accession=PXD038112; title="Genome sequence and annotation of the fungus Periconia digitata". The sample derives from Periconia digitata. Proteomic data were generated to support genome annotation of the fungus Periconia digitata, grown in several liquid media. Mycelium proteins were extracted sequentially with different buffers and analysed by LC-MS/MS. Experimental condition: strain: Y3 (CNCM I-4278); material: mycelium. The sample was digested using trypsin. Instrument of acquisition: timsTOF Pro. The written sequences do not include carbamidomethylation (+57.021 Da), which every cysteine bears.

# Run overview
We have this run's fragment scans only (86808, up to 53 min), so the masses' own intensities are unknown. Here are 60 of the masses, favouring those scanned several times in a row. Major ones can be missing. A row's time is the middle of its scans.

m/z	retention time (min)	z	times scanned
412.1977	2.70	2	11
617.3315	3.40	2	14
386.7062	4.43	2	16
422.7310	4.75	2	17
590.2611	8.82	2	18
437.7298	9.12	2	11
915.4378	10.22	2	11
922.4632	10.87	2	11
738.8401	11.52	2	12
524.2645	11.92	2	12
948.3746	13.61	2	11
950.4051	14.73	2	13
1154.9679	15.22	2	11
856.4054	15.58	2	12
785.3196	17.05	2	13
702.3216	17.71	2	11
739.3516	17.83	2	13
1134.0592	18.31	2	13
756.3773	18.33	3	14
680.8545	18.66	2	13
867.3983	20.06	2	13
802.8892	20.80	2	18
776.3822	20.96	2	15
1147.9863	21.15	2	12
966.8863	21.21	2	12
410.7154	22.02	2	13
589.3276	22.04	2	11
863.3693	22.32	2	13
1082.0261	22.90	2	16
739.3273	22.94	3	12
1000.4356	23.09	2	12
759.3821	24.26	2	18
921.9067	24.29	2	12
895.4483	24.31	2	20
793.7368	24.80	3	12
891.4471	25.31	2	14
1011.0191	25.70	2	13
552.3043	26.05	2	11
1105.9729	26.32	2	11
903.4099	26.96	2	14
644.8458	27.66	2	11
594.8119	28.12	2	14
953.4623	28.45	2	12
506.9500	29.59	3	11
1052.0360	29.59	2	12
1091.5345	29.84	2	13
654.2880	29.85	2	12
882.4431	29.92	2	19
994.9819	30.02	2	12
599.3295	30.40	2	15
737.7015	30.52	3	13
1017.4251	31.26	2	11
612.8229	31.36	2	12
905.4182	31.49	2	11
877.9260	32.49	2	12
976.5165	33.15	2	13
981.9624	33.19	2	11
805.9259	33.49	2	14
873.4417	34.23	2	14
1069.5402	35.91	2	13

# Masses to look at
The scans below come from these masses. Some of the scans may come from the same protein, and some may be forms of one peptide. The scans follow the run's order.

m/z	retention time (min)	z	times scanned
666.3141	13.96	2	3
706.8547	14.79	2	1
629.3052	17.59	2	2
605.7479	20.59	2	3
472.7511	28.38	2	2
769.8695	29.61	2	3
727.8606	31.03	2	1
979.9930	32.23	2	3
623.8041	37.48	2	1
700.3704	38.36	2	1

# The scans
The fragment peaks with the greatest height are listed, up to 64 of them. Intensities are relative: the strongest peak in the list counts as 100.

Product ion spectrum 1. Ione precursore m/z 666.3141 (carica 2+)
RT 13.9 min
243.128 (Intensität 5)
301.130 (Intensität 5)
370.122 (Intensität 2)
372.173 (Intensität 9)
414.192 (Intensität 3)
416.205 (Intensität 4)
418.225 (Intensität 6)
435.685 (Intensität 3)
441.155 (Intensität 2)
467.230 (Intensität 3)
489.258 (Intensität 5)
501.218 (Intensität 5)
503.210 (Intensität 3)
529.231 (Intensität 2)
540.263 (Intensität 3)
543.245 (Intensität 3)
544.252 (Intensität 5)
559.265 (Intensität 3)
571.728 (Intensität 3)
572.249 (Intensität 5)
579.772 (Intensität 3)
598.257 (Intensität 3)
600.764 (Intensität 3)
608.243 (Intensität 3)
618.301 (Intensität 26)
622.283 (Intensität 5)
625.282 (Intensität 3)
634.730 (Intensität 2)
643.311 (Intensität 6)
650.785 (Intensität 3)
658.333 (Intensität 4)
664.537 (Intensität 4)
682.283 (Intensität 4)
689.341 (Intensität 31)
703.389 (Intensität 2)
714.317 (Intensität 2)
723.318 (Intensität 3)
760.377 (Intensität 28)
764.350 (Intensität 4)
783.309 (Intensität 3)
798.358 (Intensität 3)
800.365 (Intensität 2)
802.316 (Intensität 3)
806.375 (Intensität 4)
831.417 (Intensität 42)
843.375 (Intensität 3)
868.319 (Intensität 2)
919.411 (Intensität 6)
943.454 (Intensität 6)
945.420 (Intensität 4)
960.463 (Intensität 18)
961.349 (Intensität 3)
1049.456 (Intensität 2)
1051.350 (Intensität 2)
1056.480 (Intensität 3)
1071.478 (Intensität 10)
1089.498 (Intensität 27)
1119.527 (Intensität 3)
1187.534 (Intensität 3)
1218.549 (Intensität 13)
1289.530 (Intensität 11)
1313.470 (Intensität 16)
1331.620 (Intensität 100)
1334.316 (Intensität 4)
Hits: {"IEEEAAAEAAAEK": 0.99}
Protein: Uncharacterized protein (PDIGIT_LOCUS870, A0A9W4U469)
Labelled peaks: b2+ (243.128) | b3+ (372.173) | y9++ (416.205) | y4+ (418.225) | y5+ (489.258) | b4+ (501.218) | b5+ (572.249) | y12-H2O++ (600.764) | y6+ (618.301) | b6-H2O+ (625.282) | y7+ (689.341) | b7+ (714.317) | y8+ (760.377) | y9+ (831.417) | b8+ (843.375) | y10-NH3+ (943.454) | y10+ (960.463) | b11+ (1056.480) | y11-H2O+ (1071.478) | y11+ (1089.498) | y12+ (1218.549) | prec+ (1331.620)

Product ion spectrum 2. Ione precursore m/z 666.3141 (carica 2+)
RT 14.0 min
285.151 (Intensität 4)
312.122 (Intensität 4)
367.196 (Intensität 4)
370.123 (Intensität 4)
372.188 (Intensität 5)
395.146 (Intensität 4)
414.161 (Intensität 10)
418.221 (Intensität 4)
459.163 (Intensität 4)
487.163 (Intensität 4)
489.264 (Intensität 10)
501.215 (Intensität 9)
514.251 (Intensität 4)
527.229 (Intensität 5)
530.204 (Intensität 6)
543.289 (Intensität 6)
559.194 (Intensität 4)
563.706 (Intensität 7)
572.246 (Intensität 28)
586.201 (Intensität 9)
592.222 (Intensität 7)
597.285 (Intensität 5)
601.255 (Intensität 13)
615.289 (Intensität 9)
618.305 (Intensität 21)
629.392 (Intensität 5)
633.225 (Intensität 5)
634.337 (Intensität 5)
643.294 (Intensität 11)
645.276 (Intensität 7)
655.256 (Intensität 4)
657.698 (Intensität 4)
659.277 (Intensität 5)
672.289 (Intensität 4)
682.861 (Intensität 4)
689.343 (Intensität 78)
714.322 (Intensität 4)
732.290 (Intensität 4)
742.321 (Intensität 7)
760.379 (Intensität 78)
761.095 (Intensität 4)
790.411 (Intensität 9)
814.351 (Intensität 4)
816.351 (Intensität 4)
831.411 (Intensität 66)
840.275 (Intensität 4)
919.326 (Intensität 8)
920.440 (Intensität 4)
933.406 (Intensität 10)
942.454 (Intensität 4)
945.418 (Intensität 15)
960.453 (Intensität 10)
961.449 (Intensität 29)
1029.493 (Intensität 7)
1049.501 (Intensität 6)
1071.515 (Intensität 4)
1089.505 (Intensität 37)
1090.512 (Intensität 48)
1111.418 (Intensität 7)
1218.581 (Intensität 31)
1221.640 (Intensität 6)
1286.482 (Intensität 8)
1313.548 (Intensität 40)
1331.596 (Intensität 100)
The same precursor as scan 1 and at about the same time. Recurring here: scan 1's y4+, y5+, y6+, y7+, y8+, y9+, y10+ and y11+.
Hits: {"IEEEAAAEAAAEK": 0.99}
Protein: Uncharacterized protein (PDIGIT_LOCUS870, A0A9W4U469)
Labelled peaks: y8-NH3++ (372.188) | y4+ (418.221) | y5+ (489.264) | b4+ (501.215) | b5+ (572.246) | y12-NH3++ (601.255) | y6+ (618.305) | b6+ (643.294) | y7+ (689.343) | b7+ (714.322) | y8+ (760.379) | y9+ (831.411) | y10-H2O+ (942.454) | y10+ (960.453) | y11+ (1089.505) | y11+ isotope (1090.512)

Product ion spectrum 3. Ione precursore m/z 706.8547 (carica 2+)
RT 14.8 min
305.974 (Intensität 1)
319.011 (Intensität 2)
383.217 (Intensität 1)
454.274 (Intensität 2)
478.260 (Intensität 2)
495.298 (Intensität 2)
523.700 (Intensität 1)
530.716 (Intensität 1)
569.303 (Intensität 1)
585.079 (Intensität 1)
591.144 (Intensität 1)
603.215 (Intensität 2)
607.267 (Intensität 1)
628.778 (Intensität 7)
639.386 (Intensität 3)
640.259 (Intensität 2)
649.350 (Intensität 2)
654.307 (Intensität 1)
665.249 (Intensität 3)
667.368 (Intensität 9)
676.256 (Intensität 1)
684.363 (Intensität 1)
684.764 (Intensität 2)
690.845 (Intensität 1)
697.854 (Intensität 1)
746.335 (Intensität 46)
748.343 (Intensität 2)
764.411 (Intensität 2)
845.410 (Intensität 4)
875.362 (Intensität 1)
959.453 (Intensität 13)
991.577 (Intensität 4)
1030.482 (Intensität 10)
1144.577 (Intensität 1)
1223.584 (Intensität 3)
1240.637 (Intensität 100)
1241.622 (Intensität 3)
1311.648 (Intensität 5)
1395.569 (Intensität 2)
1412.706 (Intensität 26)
Hits: {"TAPIANVPSQDSGR": 0.90}
Protein: General negative regulator of transcription subunit 1 (PDIGIT_LOCUS13546, A0A9W4XTS3)
Labelled peaks: b5+ (454.274) | b7+ (667.368) | prec-H2O++ (697.854) | y7+ (746.335) | b8+ (764.411) | y8+ (845.410) | y9+ (959.453) | y10+ (1030.482) | y12-NH3+ (1223.584) | y12+ (1240.637) | y13+ (1311.648) | prec+ (1412.706)

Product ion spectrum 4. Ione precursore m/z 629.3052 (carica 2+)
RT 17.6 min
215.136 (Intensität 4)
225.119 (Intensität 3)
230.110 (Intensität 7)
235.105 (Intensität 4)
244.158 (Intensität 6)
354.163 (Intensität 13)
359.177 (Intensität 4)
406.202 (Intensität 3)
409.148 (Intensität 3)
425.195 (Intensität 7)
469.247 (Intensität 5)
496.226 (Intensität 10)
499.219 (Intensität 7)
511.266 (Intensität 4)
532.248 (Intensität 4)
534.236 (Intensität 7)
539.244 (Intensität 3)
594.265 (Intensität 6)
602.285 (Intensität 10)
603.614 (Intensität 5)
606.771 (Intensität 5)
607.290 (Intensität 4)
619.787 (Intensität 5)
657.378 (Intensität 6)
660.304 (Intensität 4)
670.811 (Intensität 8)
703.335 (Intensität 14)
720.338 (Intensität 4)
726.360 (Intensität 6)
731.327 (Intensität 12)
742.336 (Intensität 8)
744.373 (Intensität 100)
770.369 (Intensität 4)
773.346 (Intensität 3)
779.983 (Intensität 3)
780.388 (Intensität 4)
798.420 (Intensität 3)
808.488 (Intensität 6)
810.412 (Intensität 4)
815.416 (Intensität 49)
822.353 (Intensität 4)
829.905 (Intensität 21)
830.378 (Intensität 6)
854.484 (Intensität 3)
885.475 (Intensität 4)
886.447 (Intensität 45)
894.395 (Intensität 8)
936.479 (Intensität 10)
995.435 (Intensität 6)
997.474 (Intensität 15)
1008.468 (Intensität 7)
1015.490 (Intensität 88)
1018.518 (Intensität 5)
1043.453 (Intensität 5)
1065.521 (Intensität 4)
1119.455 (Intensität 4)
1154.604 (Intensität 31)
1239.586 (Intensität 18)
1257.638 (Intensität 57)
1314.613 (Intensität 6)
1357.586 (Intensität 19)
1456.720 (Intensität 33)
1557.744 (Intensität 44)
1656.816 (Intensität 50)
Hits: {"EIEAAPIEEEK": 0.95}
Protein: Uncharacterized protein (PDIGIT_LOCUS870, A0A9W4U469)
Labelled peaks: a2+ (215.136) | b2-H2O+ (225.119) | b3-H2O+ (354.163) | y4+ (534.236) | y6-H2O+ (726.360) | y6+ (744.373) | y7+ (815.416) | y8+ (886.447) | y9-H2O+ (997.474) | y9+ (1015.490)
Probably co-isolated: TQVTVEYEHDNGAVVPK [z=3] - b2+ (230.110) | y9+ (936.479) | y10+ (1065.521) | y14+ (1557.744) | y15+ (1656.816)

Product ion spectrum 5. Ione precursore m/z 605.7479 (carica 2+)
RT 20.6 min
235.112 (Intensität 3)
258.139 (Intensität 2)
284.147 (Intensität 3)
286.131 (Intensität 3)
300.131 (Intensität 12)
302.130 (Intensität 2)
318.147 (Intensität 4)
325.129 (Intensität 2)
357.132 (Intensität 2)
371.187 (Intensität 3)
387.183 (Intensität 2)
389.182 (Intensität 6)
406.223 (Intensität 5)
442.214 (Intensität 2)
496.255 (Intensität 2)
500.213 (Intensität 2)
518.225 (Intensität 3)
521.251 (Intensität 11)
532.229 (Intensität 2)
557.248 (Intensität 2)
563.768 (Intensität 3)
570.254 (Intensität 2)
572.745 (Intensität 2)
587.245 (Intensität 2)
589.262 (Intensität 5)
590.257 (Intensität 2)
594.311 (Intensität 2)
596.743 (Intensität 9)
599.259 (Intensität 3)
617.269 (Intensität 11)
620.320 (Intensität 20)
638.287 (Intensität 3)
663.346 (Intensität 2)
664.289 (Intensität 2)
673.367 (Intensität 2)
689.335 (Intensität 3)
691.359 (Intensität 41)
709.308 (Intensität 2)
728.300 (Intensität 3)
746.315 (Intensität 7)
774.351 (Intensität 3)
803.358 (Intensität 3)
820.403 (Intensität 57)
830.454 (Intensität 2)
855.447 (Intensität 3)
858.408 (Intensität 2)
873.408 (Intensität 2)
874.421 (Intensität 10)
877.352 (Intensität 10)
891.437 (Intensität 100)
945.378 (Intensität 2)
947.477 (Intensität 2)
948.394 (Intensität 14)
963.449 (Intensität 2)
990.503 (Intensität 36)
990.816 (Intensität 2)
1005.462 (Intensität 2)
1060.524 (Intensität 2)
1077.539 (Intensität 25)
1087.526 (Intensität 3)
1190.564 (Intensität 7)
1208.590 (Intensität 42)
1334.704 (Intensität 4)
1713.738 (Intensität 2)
Hits: {"DFAMEPDEEK": 0.90}
Protein: General negative regulator of transcription subunit 1 (PDIGIT_LOCUS13546, A0A9W4XTS3)
Labelled peaks: a2+ (235.112) | y3-H2O+ (387.183) | prec-H2O++ (596.743) | y5-H2O+ (599.259) | y5+ (617.269) | y6-H2O+ (728.300) | y6+ (746.315) | y7+ (877.352) | y8+ (948.394)
Probably co-isolated: MSVAEAVDATSK [z=2] - b3+ (318.147) | b4+ (389.182) | b5+ (518.225) | b6+ (589.262) | y7+ (691.359) | b8+ (803.358) | y8+ (820.403) | y9+ (891.437) | y11+ (1077.539)

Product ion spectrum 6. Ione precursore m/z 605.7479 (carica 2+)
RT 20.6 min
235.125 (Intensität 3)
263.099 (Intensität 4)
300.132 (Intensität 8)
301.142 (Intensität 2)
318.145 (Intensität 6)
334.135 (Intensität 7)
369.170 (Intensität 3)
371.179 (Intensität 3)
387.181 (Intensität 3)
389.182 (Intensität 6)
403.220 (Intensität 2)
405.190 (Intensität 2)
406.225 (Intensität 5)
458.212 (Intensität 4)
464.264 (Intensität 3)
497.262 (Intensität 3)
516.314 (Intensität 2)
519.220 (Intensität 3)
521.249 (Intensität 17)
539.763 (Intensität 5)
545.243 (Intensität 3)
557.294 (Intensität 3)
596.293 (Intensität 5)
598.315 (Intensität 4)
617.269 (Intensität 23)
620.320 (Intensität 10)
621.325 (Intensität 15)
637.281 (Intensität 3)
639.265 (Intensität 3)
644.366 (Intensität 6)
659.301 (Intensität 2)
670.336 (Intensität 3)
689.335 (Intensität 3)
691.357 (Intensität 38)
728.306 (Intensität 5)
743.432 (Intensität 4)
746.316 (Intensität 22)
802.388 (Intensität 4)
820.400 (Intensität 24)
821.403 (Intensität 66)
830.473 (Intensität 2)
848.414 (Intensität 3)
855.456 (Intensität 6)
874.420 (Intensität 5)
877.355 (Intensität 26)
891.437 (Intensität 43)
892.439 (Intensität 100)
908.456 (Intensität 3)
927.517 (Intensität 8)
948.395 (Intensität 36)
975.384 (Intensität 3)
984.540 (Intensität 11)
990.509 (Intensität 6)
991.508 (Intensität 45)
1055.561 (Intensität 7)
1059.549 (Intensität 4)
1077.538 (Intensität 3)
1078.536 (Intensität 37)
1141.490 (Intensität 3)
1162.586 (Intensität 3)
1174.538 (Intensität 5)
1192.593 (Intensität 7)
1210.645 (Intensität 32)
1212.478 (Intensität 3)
The same precursor as scan 5 and at about the same time. Recurring here: that scan's y5+, y6+, y7+ and y8+.
Hits: {"DFAMEPDEEK": 0.99}
Protein: General negative regulator of transcription subunit 1 (PDIGIT_LOCUS13546, A0A9W4XTS3)
Labelled peaks: b2+ (263.099) | y5-H2O++ (300.132) | b3+ (334.135) | y3-H2O+ (387.181) | y3+ (405.190) | y5+ (617.269) | y6-H2O+ (728.306) | y6+ (746.316) | y7+ (877.355) | y8+ (948.395)
Probably co-isolated: MSVAEAVDATSK [z=2] - b3+ (318.145) | b4+ (389.182) | y4+ (406.225) | y5+ (521.249) | y6+ (620.320) | y7+ (691.357)

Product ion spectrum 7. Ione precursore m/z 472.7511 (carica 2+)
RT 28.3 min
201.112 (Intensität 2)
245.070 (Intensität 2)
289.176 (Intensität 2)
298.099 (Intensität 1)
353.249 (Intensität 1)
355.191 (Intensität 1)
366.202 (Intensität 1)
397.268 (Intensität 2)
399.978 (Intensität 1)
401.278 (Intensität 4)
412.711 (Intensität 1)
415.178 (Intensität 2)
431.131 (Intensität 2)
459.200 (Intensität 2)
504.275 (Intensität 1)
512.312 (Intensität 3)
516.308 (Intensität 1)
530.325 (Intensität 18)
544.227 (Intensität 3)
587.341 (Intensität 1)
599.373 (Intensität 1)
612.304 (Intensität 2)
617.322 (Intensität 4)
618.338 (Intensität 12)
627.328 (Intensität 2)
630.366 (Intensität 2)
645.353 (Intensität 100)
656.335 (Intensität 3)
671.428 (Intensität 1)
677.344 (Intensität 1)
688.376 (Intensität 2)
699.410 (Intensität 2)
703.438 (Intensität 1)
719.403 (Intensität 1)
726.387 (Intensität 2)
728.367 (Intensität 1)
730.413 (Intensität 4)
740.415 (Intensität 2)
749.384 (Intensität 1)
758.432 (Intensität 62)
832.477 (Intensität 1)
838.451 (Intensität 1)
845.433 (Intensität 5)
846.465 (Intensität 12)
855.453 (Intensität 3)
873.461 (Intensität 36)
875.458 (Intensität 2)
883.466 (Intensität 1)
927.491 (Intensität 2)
Hits: {"ADIDEILR": 0.99}
Protein: General negative regulator of transcription subunit 1 (PDIGIT_LOCUS13546, A0A9W4XTS3)
Labelled peaks: y3+ (401.278) | b4+ (415.178) | y4-H2O+ (512.312) | y4+ (530.325) | b5+ (544.227) | y5+ (645.353) | y6-H2O+ (740.415) | y6+ (758.432) | y7-H2O+ (855.453) | y7+ (873.461)

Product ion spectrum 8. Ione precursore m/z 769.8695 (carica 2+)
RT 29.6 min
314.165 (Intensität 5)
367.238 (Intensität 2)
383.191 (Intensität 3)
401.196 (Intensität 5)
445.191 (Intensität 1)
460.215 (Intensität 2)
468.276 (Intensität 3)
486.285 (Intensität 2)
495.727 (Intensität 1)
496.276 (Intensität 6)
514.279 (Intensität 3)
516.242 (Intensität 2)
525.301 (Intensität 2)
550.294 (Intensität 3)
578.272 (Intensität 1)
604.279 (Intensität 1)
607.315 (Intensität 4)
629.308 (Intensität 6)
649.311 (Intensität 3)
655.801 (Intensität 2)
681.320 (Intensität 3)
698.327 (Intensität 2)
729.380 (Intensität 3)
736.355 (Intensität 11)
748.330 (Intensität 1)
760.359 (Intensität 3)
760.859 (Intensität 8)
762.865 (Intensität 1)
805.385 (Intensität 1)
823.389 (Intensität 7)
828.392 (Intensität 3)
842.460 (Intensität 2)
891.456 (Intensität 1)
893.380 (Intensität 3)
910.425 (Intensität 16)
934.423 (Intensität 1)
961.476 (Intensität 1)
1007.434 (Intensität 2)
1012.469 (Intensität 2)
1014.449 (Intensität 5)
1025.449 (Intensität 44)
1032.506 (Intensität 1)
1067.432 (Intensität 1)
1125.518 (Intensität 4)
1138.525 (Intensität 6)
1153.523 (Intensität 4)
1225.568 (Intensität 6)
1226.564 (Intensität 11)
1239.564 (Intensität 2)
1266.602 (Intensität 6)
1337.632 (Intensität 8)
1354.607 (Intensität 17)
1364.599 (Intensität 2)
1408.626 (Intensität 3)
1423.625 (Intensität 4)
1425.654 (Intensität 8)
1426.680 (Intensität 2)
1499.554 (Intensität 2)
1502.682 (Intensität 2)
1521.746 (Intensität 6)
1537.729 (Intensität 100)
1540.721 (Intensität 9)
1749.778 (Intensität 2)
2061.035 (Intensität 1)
Hits: {"IAESIDSSEGDLFR": 0.99}
Protein: General negative regulator of transcription subunit 1 (PDIGIT_LOCUS13546, A0A9W4XTS3)
Labelled peaks: b3+ (314.165) | b4-H2O+ (383.191) | b4+ (401.196) | internal ESID (445.191) | a5+ (486.285) | b5-H2O+ (496.276) | b5+ (514.279) | y4+ (550.294) | y11-H2O++ (604.279) | y5+ (607.315) | b6+ (629.308) | b7-H2O+ (698.327) | y6+ (736.355) | prec-H2O++ (760.859) | y7-H2O+ (805.385) | y7+ (823.389) | y8-NH3+ (893.380) | y8+ (910.425) | y9-H2O+ (1007.434) | y9+ (1025.449) | y10+ (1138.525) | y11+ (1225.568) | y12+ (1354.607) | b13+ (1364.599) | y13-NH3+ (1408.626) | y13+ (1425.654)

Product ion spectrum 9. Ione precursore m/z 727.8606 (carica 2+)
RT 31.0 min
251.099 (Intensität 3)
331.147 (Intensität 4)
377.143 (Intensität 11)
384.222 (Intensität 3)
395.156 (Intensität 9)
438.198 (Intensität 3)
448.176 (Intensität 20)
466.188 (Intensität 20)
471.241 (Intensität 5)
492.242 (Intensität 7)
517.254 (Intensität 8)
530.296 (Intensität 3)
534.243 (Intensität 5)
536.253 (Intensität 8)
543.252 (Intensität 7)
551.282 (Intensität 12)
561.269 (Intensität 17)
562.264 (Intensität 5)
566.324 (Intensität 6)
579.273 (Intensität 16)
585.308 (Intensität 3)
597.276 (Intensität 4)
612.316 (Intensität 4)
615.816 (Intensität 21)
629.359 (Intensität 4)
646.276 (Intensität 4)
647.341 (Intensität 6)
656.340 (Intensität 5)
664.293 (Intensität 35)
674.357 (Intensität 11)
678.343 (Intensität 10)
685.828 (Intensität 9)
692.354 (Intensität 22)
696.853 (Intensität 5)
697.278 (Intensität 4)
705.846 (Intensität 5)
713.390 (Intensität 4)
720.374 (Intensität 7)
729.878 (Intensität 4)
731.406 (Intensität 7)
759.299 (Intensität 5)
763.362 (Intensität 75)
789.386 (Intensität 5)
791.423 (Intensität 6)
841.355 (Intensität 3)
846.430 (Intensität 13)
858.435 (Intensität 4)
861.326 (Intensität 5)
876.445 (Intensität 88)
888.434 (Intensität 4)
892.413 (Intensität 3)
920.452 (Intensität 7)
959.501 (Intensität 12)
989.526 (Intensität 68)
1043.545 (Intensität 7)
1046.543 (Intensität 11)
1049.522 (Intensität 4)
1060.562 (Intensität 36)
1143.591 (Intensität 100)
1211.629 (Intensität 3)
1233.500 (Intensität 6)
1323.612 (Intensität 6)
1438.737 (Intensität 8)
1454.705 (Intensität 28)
Hits: {"SGSYALLVEEMQK": 0.99}
Protein: General negative regulator of transcription subunit 1 (PDIGIT_LOCUS13546, A0A9W4XTS3)
Labelled peaks: internal SY (251.099) | b4-H2O+ (377.143) | b4+ (395.156) | a5+ (438.198) | b5-H2O+ (448.176) | b5+ (466.188) | internal LVEE (471.241) | a6+ (551.282) | b6-H2O+ (561.269) | b6+ (579.273) | y10++ (612.316) | y5-H2O+ (646.276) | y5+ (664.293) | b7+ (692.354) | y6+ (763.362) | b8+ (791.423) | y7-H2O+ (858.435) | y7+ (876.445) | y8+ (989.526) | y9-NH3+ (1043.545) | y9+ (1060.562) | prec+ (1454.705)

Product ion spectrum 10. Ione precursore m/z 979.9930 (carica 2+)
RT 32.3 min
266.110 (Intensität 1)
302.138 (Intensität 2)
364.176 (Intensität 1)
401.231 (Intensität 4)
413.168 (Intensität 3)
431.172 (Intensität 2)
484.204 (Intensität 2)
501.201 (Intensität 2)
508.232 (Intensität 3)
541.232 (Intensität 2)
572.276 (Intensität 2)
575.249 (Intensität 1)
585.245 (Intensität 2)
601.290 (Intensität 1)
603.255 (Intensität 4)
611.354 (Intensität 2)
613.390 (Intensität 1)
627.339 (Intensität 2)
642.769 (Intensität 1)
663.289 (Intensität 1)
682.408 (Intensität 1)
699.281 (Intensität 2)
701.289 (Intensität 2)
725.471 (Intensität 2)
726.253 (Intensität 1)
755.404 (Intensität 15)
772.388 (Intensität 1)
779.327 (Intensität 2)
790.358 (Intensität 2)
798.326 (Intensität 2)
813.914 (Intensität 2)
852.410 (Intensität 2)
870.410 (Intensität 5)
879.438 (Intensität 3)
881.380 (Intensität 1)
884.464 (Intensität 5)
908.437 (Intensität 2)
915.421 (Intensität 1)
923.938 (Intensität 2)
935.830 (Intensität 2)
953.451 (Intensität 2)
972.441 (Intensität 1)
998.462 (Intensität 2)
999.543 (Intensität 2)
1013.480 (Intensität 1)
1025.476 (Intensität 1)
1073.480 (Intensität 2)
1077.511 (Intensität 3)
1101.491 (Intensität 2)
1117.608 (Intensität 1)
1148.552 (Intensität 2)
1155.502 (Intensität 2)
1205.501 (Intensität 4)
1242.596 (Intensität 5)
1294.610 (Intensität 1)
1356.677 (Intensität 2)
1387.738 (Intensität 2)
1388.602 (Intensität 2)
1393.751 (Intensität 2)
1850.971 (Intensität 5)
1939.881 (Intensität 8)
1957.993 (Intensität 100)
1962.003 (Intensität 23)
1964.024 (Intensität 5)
Hits: no peptide assigned

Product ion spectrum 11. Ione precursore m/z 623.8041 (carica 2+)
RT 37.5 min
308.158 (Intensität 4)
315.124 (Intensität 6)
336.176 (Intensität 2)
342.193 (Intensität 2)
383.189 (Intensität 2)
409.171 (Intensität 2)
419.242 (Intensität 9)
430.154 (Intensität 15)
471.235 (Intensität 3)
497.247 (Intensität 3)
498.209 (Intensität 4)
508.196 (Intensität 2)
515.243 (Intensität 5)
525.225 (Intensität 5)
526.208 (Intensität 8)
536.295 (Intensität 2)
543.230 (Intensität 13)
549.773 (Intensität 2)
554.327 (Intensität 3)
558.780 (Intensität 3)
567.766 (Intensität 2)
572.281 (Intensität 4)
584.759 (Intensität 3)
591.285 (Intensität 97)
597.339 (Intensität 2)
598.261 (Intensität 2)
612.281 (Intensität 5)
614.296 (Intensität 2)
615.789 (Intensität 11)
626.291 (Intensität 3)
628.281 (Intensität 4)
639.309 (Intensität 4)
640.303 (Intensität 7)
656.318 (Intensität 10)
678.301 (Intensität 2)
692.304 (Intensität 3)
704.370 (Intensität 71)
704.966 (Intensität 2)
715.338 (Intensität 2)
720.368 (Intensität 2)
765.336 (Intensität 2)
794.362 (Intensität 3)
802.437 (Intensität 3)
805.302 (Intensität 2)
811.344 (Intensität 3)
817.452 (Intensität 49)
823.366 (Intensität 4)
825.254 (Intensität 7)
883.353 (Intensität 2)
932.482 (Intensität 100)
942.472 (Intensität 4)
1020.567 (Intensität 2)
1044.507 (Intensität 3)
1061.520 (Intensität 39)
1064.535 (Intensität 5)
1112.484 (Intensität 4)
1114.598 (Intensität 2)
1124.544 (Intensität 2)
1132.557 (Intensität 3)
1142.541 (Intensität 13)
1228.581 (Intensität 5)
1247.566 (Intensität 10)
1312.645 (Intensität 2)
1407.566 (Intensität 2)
Hits: {"NAEDLLGDLMR": 0.99}
Protein: General negative regulator of transcription subunit 1 (PDIGIT_LOCUS13546, A0A9W4XTS3)
Labelled peaks: b3+ (315.124) | y3+ (419.242) | b4+ (430.154) | a5+ (515.243) | b5-H2O+ (525.225) | b5-NH3+ (526.208) | b5+ (543.230) | y5+ (591.285) | b6+ (656.318) | y6+ (704.370) | b8-NH3+ (811.344) | y7+ (817.452) | y8+ (932.482) | y9-NH3+ (1044.507) | y9+ (1061.520) | y10+ (1132.557)

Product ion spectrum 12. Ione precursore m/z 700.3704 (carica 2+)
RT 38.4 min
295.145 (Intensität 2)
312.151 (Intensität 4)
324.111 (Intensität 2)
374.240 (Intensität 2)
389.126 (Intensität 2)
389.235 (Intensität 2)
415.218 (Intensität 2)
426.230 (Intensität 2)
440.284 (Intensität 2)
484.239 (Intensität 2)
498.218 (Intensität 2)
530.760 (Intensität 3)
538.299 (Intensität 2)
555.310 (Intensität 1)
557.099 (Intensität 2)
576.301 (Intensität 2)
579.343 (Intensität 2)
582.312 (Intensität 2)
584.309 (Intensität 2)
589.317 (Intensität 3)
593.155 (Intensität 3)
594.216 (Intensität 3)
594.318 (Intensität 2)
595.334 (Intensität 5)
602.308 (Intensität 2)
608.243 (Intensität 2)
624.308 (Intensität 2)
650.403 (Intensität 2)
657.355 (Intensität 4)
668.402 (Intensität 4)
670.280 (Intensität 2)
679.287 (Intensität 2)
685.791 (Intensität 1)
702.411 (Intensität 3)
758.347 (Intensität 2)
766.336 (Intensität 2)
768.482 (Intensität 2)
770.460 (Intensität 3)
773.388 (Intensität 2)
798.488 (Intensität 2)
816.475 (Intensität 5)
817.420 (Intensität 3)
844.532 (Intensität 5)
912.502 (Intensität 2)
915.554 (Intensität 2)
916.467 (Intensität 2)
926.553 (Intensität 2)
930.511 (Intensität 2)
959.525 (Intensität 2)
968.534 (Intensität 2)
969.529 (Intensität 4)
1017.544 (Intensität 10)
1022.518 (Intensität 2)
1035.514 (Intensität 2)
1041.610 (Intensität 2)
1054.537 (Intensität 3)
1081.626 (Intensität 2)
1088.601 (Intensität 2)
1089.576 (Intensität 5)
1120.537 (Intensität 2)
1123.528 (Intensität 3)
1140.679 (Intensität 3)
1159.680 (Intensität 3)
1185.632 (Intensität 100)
Hits: {"DVPASDLLAELEK": 0.99}
Protein: Uncharacterized protein (PDIGIT_LOCUS870, A0A9W4U469)
Labelled peaks: b3+ (312.151) | y3+ (389.235) | internal PASDL (484.239) | y11-H2O++ (584.309) | y5+ (589.317) | y6+ (702.411) | y8-H2O+ (912.502) | y8+ (930.511) | y9+ (1017.544) | y10+ (1088.601) | y11+ (1185.632)

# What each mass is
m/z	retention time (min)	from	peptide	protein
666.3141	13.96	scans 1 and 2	IEEEAAAEAAAEK	Uncharacterized protein (A0A9W4U469)
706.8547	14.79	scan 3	TAPIANVPSQDSGR	General negative regulator of transcription subunit 1 (A0A9W4XTS3)
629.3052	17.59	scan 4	EIEAAPIEEEK	Uncharacterized protein (A0A9W4U469)
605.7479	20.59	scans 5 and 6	DFAMEPDEEK	General negative regulator of transcription subunit 1 (A0A9W4XTS3)
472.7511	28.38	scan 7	ADIDEILR	General negative regulator of transcription subunit 1 (A0A9W4XTS3)
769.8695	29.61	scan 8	IAESIDSSEGDLFR	General negative regulator of transcription subunit 1 (A0A9W4XTS3)
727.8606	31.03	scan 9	SGSYALLVEEMQK	General negative regulator of transcription subunit 1 (A0A9W4XTS3)
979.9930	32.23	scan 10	unlabelled	-
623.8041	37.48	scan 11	NAEDLLGDLMR	General negative regulator of transcription subunit 1 (A0A9W4XTS3)
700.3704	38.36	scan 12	DVPASDLLAELEK	Uncharacterized protein (A0A9W4U469)

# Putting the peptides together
- Scans 1, 2, 4 and 12: 3 peptides of Uncharacterized protein (PDIGIT_LOCUS870, A0A9W4U469). These scans cover residues 1070-1080, 1204-1216 and 1416-1428 of its 2401 residues.
- Scans 3, 5, 6, 7, 8, 9 and 11: 6 peptides of General negative regulator of transcription subunit 1 (PDIGIT_LOCUS13546, A0A9W4XTS3). These scans cover residues 256-268, 279-292, 1359-1368, 1510-1523, 1587-1597 and 2107-2114 of its 2318 residues.